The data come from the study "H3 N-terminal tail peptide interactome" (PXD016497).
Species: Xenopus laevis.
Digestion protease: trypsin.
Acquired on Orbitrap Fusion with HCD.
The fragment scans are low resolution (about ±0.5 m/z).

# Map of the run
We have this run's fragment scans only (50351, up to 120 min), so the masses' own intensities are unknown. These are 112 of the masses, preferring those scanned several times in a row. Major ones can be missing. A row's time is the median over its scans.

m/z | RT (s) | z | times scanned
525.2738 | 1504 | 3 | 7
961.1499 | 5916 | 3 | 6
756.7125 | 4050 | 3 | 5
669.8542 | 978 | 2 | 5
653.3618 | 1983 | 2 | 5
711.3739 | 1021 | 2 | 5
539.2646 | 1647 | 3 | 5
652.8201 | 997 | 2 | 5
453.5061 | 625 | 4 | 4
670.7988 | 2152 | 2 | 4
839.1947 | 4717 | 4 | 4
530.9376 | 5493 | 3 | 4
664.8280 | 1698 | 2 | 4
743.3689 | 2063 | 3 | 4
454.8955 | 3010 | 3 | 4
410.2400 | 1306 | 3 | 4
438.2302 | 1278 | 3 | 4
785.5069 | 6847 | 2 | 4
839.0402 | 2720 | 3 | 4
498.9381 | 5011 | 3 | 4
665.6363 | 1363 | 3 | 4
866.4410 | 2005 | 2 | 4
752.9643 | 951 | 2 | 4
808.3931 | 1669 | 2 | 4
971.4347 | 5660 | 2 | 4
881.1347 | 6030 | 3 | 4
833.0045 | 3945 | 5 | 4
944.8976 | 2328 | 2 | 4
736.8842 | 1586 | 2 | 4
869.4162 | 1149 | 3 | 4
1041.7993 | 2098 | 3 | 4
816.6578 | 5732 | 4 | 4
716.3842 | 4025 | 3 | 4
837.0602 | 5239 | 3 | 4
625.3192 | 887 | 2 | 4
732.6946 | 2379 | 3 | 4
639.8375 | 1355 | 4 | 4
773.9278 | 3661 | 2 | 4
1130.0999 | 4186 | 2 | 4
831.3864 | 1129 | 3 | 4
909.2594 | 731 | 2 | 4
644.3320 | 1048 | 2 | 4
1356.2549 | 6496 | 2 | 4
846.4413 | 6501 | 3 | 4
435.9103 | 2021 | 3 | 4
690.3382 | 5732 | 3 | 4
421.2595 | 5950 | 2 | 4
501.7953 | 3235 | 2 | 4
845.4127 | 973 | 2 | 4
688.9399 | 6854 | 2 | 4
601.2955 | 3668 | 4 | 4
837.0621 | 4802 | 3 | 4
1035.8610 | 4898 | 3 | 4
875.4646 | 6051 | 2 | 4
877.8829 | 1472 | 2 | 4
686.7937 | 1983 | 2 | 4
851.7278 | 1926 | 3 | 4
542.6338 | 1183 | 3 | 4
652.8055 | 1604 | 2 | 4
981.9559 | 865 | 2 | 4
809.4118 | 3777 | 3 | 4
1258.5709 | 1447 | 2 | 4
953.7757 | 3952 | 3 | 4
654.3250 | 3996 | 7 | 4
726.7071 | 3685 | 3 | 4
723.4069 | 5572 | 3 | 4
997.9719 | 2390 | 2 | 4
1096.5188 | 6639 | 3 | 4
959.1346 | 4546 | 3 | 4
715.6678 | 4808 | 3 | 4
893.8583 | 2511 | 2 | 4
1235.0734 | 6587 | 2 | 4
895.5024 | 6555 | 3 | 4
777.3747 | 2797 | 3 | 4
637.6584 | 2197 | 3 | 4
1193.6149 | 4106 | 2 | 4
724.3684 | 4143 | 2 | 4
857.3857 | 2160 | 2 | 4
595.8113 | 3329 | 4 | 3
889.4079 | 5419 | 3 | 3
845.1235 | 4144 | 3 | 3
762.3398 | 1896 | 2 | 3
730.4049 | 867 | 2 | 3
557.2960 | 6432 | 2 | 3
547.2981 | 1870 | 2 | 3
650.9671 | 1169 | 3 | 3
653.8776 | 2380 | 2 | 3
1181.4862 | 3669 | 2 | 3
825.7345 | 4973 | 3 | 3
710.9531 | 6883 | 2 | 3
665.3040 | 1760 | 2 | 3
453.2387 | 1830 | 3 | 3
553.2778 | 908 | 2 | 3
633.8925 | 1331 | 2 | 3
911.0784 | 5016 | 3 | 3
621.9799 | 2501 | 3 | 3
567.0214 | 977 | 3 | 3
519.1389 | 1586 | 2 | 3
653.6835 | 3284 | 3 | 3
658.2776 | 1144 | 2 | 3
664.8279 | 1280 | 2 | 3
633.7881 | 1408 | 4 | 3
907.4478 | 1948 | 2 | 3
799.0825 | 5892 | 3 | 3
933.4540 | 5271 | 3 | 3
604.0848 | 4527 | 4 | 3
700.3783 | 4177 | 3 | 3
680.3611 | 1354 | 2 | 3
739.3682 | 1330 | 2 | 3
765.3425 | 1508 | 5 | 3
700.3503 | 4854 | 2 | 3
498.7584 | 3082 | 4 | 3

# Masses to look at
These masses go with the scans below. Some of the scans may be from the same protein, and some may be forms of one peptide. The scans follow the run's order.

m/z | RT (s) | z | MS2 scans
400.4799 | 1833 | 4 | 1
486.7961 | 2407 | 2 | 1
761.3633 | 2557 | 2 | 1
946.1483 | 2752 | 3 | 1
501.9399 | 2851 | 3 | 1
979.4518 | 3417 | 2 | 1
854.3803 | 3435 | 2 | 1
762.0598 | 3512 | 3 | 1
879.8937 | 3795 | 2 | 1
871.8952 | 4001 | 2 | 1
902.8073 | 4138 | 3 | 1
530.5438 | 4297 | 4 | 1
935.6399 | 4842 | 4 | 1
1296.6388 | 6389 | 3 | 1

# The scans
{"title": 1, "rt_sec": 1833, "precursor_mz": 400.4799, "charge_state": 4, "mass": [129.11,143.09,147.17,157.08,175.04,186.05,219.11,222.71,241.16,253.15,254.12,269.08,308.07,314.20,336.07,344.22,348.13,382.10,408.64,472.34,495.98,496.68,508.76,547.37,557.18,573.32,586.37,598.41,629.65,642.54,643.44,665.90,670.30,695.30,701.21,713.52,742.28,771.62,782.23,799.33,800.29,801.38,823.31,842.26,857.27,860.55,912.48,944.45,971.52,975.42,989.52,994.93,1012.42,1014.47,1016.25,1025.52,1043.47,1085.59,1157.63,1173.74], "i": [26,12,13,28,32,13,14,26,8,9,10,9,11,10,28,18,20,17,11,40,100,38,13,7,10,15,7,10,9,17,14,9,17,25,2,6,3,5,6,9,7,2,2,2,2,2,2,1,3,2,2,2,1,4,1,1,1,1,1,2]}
ID: LAIRESIENEIRR, firm, 99%
Source protein: Transitional endoplasmic reticulum ATPase (vcp, P23787)
What each peak is: 175.04 [y1], 222.71 [y3++], 573.32 [y4], 344.22 [y5++], 408.64 [y6++], 508.76 [y8++], 472.34 [y11+++], 495.98 [y12+++], 670.30 [b6], 336.07 [b6++], 912.48 [b8], 314.20 [y2-NH3], 799.33 [y6-NH3], 157.08 [a2 or y1-H2O]

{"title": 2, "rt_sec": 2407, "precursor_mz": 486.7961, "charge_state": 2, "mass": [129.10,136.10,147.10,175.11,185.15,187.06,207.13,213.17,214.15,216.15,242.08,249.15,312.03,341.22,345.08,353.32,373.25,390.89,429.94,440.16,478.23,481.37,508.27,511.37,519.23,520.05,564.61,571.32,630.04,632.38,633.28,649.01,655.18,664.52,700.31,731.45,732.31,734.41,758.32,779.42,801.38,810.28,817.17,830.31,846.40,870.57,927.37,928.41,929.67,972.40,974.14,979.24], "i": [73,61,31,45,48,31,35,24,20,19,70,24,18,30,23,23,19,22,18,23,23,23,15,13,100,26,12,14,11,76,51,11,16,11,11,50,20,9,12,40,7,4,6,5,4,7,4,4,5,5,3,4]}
ID: GALVLGSSLR, good, 95%
Source protein: glycogenin glucosyltransferase (gyg1.L, Q6DFG8)
What each peak is: 175.11 [y1], 519.23 [y5], 632.38 [y6], 731.45 [y7], 129.10 [b2], 242.08 [b3], 341.22 [b4], 511.37 [b6], 520.05 [y5 iso1], 732.31 [y7 iso1]

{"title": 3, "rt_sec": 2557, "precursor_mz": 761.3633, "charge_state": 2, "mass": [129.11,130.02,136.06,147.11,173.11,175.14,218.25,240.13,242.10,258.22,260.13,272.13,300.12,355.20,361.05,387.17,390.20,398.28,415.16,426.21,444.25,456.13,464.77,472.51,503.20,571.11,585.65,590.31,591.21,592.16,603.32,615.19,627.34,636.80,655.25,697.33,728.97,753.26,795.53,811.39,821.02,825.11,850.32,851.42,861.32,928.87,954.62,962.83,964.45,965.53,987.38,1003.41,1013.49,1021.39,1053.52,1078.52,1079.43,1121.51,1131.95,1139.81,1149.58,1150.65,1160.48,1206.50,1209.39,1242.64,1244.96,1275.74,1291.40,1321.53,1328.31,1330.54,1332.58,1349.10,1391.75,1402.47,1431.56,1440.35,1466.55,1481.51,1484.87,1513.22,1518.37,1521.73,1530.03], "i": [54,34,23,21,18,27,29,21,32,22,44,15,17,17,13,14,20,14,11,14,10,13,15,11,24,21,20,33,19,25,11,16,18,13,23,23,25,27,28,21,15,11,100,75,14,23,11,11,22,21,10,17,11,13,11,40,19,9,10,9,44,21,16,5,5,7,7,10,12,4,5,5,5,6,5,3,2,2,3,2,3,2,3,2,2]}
ID: DGSLANNPYSGDLAK, firm, 99%
Source protein: Ubiquitin-associated protein 2-like isoform X1 (ubap2l.S, A0A8J0TRS3)
What each peak is: 147.11 [y1], 218.25 [y2], 503.20 [y5], 590.31 [y6], 850.32 [y8], 964.45 [y9], 1078.52 [y10], 1149.58 [y11], 173.11 [b2], 260.13 [b3], 444.25 [b5], 129.11 [y1-H2O], 1332.58 [y13-NH3], 242.10 [b3-H2O], 355.20 [b4-H2O], 426.21 [b5-H2O], 655.25 [b7-NH3], 136.06 [imm. Y], 1079.43 [y10 iso1], 1150.65 [y11 iso1]

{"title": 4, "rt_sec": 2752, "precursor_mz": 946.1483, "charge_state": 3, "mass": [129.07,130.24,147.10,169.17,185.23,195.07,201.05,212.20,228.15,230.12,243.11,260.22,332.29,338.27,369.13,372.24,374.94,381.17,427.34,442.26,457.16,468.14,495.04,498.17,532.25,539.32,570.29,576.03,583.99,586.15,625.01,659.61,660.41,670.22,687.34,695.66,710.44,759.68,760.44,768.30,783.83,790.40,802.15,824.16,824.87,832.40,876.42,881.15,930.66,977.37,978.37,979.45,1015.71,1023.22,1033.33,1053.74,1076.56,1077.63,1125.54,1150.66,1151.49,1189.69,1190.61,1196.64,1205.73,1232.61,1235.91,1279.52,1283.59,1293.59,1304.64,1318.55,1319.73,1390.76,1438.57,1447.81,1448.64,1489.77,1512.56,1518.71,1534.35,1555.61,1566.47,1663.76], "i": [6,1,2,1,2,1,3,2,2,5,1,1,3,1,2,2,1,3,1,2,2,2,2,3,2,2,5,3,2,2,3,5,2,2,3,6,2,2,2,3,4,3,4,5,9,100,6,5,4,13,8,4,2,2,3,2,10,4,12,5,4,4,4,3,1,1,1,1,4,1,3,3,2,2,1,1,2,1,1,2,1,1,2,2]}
ID: VKQVDLHSDQPAAEELVTSEQSLGQK, firm, 99%
Source protein: DNA replication licensing factor mcm4-B (mcm4-b, P30664) (or a close relative)
What each peak is: 332.29 [y3], 532.25 [y5], 876.42 [y8], 977.37 [y9], 1076.56 [y10], 1189.69 [y11], 570.29 [b5], 1150.66 [b10], 576.03 [b10++], 695.66 [b13++], 824.87 [b15++], 881.15 [b16++], 930.66 [b17++], 1196.64 [b22++], 129.07 [y1-H2O], 1125.54 [y21-NH3++ or y21-H2O++], 978.37 [y9 iso1], 1151.49 [b10 iso1]

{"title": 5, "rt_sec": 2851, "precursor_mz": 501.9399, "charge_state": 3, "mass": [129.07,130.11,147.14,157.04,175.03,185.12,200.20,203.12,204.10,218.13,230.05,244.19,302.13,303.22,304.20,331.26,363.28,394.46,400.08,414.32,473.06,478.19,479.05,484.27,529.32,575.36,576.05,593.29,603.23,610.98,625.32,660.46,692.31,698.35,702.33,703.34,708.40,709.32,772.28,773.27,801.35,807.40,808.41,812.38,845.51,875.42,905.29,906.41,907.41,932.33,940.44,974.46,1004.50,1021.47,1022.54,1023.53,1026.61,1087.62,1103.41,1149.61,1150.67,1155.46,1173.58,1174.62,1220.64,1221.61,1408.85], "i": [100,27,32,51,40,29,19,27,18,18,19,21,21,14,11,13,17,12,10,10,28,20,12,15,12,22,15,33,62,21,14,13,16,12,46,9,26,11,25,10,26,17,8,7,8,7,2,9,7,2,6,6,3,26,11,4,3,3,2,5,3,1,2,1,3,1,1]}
ID: SPVAKDVDVDFLAK, firm, 99%
Source protein: Transitional endoplasmic reticulum ATPase (vcp, P23787)
What each peak is: 147.14 [y1], 218.13 [y2], 331.26 [y3], 478.19 [y4], 593.29 [y5], 692.31 [y6], 807.40 [y7], 906.41 [y8], 1021.47 [y9], 1149.61 [y10], 1220.64 [y11], 610.98 [y11++], 660.46 [y12++], 473.06 [y13+++], 185.12 [b2], 812.38 [b8], 1026.61 [b10], 1173.58 [b11], 129.07 [y1-H2O], 200.20 [y2-H2O], 1004.50 [y9-NH3], 157.04 [a2], 575.36 [y10++ or y5-H2O], 808.41 [y7 iso1], 1022.54 [y9 iso1], 1150.67 [y10 iso1], 1174.62 [b11 iso1], 1221.61 [y11 iso1]

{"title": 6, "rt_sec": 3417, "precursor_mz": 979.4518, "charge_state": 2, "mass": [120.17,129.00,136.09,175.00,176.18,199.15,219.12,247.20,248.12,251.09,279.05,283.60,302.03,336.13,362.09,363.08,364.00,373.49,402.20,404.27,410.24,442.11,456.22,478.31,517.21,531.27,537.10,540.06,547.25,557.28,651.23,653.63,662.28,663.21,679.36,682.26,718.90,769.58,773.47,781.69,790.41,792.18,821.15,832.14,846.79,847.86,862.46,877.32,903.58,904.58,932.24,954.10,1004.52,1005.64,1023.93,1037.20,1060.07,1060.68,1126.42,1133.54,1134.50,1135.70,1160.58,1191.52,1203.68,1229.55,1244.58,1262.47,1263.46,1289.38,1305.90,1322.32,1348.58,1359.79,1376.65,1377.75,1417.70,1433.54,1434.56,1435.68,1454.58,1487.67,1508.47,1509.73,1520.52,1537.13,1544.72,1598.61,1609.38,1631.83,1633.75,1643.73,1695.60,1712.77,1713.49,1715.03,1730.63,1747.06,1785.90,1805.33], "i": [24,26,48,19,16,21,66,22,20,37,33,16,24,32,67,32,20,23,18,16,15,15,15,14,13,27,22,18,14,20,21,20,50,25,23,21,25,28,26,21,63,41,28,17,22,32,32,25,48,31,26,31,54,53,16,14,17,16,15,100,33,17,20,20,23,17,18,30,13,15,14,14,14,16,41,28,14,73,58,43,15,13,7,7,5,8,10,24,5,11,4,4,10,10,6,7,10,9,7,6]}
ID: FVDYGNEETLQMEQVR, firm, 99%
Source protein: Tudor domain-containing 6-like isoform X1 (tdrd6.L, A0A8J0VDF8)
What each peak is: 175.00 [y1], 402.20 [y3], 531.27 [y4], 662.28 [y5], 790.41 [y6], 903.58 [y7], 1004.52 [y8], 1133.54 [y9], 1262.47 [y10], 1376.65 [y11], 1433.54 [y12], 247.20 [b2], 362.09 [b3], 1244.58 [y10-H2O], 679.36 [b6-NH3], 219.12 [a2], 136.09 [imm. Y], 663.21 [y5 iso1], 904.58 [y7 iso1], 1134.50 [y9 iso1], 1263.46 [y10 iso1], 1377.75 [y11 iso1], 1434.56 [y12 iso1]

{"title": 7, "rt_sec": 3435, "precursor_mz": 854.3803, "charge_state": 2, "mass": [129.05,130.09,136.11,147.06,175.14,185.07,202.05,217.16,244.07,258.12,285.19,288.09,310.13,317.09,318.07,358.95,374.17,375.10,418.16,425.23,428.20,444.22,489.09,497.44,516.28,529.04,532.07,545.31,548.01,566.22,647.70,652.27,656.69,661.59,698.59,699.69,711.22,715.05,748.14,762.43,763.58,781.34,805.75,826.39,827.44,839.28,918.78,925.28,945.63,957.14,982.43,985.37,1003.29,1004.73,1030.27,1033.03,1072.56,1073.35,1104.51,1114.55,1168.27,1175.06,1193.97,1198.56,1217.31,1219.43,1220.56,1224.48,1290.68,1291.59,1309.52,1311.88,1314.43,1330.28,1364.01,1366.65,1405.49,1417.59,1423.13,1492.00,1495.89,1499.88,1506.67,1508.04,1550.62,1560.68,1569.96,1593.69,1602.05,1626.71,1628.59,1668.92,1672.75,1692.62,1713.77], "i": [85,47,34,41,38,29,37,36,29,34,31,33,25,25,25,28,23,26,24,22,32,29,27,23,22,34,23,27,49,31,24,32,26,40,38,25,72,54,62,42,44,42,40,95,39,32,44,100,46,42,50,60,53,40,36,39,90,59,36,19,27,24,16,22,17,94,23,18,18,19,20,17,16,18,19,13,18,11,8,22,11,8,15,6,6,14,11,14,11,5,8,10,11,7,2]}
ID: NSTDAFFVDYGNTEK, firm, 99%
Source protein: Tudor domain-containing 6-like isoform X1 (tdrd6.L, A0A8J0VDF8)
What each peak is: 147.06 [y1], 711.22 [y6], 826.39 [y7], 925.28 [y8], 1072.56 [y9], 1219.43 [y10], 1405.49 [y12], 1506.67 [y13], 1593.69 [y14], 202.05 [b2], 418.16 [b4], 489.09 [b5], 1217.31 [b11], 129.05 [y1-H2O], 185.07 [b2-NH3], 1314.43 [b12-NH3], 136.11 [imm. Y], 827.44 [y7 iso1], 1220.56 [y10 iso1]

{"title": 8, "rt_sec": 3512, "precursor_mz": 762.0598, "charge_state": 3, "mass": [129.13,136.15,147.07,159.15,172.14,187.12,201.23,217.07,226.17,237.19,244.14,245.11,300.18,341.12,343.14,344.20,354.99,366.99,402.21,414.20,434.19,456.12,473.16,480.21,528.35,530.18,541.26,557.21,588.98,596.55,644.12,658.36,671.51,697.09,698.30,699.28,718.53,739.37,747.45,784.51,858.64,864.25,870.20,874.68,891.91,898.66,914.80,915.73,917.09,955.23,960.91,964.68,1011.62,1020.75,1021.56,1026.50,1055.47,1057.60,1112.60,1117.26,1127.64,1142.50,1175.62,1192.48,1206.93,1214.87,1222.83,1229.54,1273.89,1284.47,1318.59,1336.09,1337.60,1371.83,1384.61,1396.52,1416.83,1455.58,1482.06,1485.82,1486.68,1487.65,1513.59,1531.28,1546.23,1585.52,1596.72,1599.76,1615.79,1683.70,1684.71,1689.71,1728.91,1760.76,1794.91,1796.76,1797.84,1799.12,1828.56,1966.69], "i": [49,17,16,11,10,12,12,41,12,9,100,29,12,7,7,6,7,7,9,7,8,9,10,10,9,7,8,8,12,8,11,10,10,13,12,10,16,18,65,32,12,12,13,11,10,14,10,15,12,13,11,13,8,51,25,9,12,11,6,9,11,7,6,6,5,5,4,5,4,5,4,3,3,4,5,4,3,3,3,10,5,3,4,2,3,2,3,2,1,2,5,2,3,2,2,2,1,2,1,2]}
ID: MIISPERLDPFADGGKTPDPK, firm, 98%
Source protein: Splicing factor 3B subunit 1 (sf3b1, O57683)
What each peak is: 147.07 [y1], 244.14 [y2], 456.12 [y4], 557.21 [y5], 343.14 [y6++], 1229.54 [y12], 1020.75 [y19++], 718.53 [y20+++], 671.51 [b6], 414.20 [b7++], 1055.47 [b9], 528.35 [b9++], 1485.82 [b13], 1599.76 [b15], 864.25 [b16++], 914.80 [b17++], 129.13 [y1-H2O], 226.17 [y2-H2O], 1596.72 [y15-NH3], 1011.62 [y19-H2O++], 217.07 [a2], 1486.68 [b13 iso1]

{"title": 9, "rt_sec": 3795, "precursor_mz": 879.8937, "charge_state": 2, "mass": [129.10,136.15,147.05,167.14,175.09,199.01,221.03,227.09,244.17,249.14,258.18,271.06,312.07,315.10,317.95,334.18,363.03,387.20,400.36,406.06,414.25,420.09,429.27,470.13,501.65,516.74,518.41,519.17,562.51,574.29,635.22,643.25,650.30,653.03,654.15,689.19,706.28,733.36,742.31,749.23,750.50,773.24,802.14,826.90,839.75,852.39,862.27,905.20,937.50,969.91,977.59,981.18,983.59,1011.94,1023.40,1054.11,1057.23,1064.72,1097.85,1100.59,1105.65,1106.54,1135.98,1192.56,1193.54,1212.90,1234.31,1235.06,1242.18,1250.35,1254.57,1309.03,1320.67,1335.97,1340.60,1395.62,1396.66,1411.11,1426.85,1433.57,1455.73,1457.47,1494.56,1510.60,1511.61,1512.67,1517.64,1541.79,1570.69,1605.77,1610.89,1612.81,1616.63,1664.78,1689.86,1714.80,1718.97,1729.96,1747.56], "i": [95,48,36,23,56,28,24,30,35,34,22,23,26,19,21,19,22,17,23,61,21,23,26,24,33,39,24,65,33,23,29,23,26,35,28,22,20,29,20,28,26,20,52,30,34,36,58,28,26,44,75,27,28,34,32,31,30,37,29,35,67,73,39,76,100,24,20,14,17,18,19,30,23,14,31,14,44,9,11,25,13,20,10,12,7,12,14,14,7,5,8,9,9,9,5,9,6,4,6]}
ID: M[Oxidation]TNGFSGADLTEICQR, firm, 99%
Source protein: Transitional endoplasmic reticulum ATPase (vcp, P23787)
What each peak is: 175.09 [y1], 406.06 [y3], 519.17 [y4], 749.23 [y6], 862.27 [y7], 977.59 [y8], 1105.65 [y10], 1192.56 [y11], 1396.66 [y13], 1510.60 [y14], 249.14 [b2], 363.03 [b3], 420.09 [b4], 221.03 [a2], 1511.61 [y14 iso1]

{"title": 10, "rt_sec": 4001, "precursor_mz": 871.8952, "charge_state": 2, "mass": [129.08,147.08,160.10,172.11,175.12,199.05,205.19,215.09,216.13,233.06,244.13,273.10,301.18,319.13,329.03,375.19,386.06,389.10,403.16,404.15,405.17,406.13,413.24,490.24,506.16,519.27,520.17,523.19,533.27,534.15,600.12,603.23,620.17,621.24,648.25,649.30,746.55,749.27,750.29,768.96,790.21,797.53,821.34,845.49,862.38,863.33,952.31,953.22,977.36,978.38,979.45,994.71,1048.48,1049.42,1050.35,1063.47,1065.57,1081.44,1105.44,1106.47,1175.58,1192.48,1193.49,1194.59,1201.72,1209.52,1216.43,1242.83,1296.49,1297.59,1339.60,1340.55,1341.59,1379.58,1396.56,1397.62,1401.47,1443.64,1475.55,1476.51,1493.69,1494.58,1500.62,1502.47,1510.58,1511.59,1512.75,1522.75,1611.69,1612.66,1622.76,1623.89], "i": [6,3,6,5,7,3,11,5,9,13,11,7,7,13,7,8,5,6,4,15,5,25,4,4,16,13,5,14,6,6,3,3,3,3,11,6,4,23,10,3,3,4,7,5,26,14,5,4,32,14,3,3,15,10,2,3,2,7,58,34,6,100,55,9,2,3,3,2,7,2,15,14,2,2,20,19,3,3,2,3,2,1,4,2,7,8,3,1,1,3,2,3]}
Against scan 9, the neutral mass is about 16.00 Da lighter. The peaks in common include that scan's y4, y6, y7, y8, y10, y11, y13 and y14. Shifted by that mass: scan 9's b2 to 233.06, b4 to 404.15.
ID: MTNGFSGADLTEICQR, firm, 99%
Source protein: Transitional endoplasmic reticulum ATPase (vcp, P23787)
What each peak is: 175.12 [y1], 406.13 [y3], 519.27 [y4], 648.25 [y5], 749.27 [y6], 862.38 [y7], 977.36 [y8], 1048.48 [y9], 1105.44 [y10], 1192.48 [y11], 1339.60 [y12], 1396.56 [y13], 1510.58 [y14], 1611.69 [y15], 233.06 [b2], 404.15 [b4], 389.10 [y3-NH3], 1175.58 [y11-NH3], 1379.58 [y13-NH3], 1493.69 [y14-NH3], 215.09 [b2-H2O], 329.03 [b3-H2O], 386.06 [b4-H2O], 533.27 [b5-H2O], 620.17 [b6-H2O], 621.24 [b6-NH3], 205.19 [a2], 319.13 [a3], 523.19 [a5], 405.17 [b4 iso1], 520.17 [y4 iso1], 649.30 [y5 iso1], 750.29 [y6 iso1], 978.38 [y8 iso1], 1049.42 [y9 iso1], 1106.47 [y10 iso1], 1193.49 [y11 iso1], 1340.55 [y12 iso1], 1397.62 [y13 iso1], 1494.58 [y14-NH3 iso1], 1511.59 [y14 iso1]

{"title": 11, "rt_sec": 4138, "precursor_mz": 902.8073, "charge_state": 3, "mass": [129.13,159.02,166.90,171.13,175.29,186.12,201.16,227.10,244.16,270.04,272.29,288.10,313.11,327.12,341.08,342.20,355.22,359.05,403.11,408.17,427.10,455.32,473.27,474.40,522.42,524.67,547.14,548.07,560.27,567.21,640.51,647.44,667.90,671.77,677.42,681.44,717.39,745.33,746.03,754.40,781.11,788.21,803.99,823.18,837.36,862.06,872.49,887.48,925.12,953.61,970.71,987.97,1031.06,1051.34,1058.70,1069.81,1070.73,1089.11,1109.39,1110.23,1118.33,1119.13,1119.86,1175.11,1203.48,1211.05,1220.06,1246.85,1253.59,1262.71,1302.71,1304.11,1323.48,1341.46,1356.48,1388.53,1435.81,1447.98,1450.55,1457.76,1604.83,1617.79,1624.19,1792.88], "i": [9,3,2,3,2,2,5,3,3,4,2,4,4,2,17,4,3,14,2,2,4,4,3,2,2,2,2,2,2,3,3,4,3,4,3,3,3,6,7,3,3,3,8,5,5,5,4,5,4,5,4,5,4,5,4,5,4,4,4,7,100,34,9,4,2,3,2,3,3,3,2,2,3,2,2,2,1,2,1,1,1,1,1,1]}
ID: AESAIPAEESDQLLIRPLGAGQEVGR, good, 90%
Source protein: Cleavage and polyadenylation specificity factor subunit 3 (cpsf3.L, Q5XGZ1)
What each peak is: 175.29 [y1], 803.99 [y15++], 1069.81 [y20++], 1118.33 [y21++], 1253.59 [y24++], 201.16 [b2], 288.10 [b3], 359.05 [b4], 640.51 [b7], 270.04 [b3-H2O], 341.08 [b4-H2O]

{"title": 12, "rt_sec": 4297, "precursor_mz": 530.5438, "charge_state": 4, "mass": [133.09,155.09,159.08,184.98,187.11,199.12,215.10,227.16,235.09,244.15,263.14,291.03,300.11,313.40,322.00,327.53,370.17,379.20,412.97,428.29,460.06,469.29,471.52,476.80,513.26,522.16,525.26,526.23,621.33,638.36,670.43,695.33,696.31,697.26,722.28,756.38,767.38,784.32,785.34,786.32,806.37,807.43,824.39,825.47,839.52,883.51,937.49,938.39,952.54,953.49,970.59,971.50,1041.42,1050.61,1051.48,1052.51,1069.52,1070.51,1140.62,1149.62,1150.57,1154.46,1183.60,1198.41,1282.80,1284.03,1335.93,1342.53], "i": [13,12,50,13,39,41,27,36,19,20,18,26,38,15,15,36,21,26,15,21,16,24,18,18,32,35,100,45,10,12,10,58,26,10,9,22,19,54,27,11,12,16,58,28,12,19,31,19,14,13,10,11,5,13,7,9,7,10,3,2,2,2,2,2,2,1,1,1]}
ID: NSDRTPLVSVLLEGLPHSGK, firm, 99%
Source protein: Vesicle-fusing ATPase (nsf.L, A0A8J1LQF9)
What each peak is: 291.03 [y3], 428.29 [y4], 525.26 [y5], 263.14 [y5++], 638.36 [y6], 695.33 [y7], 824.39 [y8], 937.49 [y9], 469.29 [y9++], 1050.61 [y10], 1149.62 [y11], 159.08 [b3++], 784.32 [b7], 883.51 [b8], 970.59 [b9], 1069.52 [b10], 187.11 [y2-NH3], 621.33 [y6-NH3], 806.37 [y8-H2O], 807.43 [y8-NH3], 184.98 [b2-NH3], 767.38 [b7-NH3], 952.54 [b9-H2O], 1052.51 [b10-NH3], 756.38 [a7], 412.97 [y12+++ or y8++], 526.23 [y5 iso1], 696.31 [y7 iso1], 785.34 [b7 iso1], 825.47 [y8 iso1], 938.39 [y9 iso1]

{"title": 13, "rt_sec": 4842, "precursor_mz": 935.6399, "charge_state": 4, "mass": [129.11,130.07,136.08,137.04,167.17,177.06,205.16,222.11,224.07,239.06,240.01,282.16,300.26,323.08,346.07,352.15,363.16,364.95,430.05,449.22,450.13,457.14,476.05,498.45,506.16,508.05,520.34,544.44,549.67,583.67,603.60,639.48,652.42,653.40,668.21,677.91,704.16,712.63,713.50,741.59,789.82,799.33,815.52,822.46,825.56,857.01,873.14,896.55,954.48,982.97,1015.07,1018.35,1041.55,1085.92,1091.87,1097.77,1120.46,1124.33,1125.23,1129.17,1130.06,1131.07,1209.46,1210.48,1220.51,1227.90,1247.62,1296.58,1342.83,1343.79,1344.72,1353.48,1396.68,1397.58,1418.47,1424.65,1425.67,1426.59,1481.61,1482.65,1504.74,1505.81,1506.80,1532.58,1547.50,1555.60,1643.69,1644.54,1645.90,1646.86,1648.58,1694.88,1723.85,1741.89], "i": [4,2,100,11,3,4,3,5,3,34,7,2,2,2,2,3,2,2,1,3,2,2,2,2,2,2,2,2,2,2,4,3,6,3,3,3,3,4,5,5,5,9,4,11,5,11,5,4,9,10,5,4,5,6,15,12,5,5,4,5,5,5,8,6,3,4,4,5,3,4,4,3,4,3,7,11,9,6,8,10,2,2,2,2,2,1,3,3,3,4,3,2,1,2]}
ID: GFGSFRFPAGGQSGAGPS[Phospho]PGAGGGSGGGHFTEEDDDLYG, fair, 65%; or GFGSFRFPAGGQSGAGPSPGAGGGS[Phospho]GGGHFTEEDDDLYG, speculative, 15%; or GFGSFRFPAGGQSGAGPSPGAGGGSGGGHFT[Phospho]EEDDDLYG, speculative, 5%
Source protein: Transitional endoplasmic reticulum ATPase (vcp, P23787)
What each peak is (best match): 239.06 [y2], 352.15 [y3], 857.01 [y17++], 205.16 [b2], 652.42 [b6], 799.33 [b7], 1209.46 [b12], 1296.58 [b13], 1353.48 [b14], 1424.65 [b15], 1481.61 [b16], 789.82 [b17++], 1091.87 [b35+++], 1220.51 [b29-H3PO4++], 1645.90 [b36-H3PO4++], 1097.77 [b36-H3PO4+++], 177.06 [a2], 1396.68 [a15], 136.08 [imm. Y], 653.40 [b6 iso1], 1210.48 [b12 iso1], 1425.67 [b15 iso1]

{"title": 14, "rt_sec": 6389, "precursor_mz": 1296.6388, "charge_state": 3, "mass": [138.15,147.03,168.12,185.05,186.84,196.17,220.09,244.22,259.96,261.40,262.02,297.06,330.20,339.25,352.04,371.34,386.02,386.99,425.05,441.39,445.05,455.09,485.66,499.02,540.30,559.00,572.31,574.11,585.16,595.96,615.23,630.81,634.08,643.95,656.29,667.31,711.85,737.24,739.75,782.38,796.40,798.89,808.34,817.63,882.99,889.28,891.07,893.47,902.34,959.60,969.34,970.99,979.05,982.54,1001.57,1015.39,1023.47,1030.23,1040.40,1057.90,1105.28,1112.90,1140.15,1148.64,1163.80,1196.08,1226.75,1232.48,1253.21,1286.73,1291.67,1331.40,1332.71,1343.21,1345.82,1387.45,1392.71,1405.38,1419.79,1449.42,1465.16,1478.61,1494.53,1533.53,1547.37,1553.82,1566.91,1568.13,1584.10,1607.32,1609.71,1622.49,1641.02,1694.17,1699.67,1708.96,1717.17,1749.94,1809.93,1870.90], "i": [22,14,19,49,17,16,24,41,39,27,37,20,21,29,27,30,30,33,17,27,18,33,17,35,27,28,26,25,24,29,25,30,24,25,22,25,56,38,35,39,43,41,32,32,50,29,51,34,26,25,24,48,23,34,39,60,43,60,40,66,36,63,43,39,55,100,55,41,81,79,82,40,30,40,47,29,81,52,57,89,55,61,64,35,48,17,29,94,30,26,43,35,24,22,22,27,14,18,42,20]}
ID: no peptide assigned

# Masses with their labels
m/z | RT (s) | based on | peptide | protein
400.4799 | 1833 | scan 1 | LAIRESIENEIRR | vcp
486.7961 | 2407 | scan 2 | GALVLGSSLR | gyg1.L
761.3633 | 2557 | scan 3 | DGSLANNPYSGDLAK | ubap2l.S
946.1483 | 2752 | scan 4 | VKQVDLHSDQPAAEELVTSEQSLGQK | mcm4-b (or a close relative)
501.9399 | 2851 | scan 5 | SPVAKDVDVDFLAK | vcp
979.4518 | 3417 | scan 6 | FVDYGNEETLQMEQVR | tdrd6.L
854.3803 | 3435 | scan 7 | NSTDAFFVDYGNTEK | tdrd6.L
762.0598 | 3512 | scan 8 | MIISPERLDPFADGGKTPDPK | sf3b1
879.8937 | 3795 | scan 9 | M[Oxidation]TNGFSGADLTEICQR | vcp
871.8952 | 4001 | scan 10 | MTNGFSGADLTEICQR | vcp
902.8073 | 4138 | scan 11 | AESAIPAEESDQLLIRPLGAGQEVGR | cpsf3.L
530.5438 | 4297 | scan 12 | NSDRTPLVSVLLEGLPHSGK | nsf.L
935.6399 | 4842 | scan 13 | GFGSFRFPAGGQSGAGPS[Phospho]PGAGGGSGGGHFTEEDDDLYG (site uncertain) | vcp
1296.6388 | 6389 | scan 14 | not assigned | -

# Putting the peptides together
- Scans 1, 5, 9, 10 and 13: 4 peptides of Transitional endoplasmic reticulum ATPase (vcp, P23787). These scans cover residues 664-693, 697-709 and 767-805 of its 805 residues.
- Scans 6 and 7: 2 peptides of Tudor domain-containing 6-like isoform X1 (tdrd6.L, A0A8J0VDF8). These scans cover residues 1032-1046 and 1666-1681 of its 2478 residues.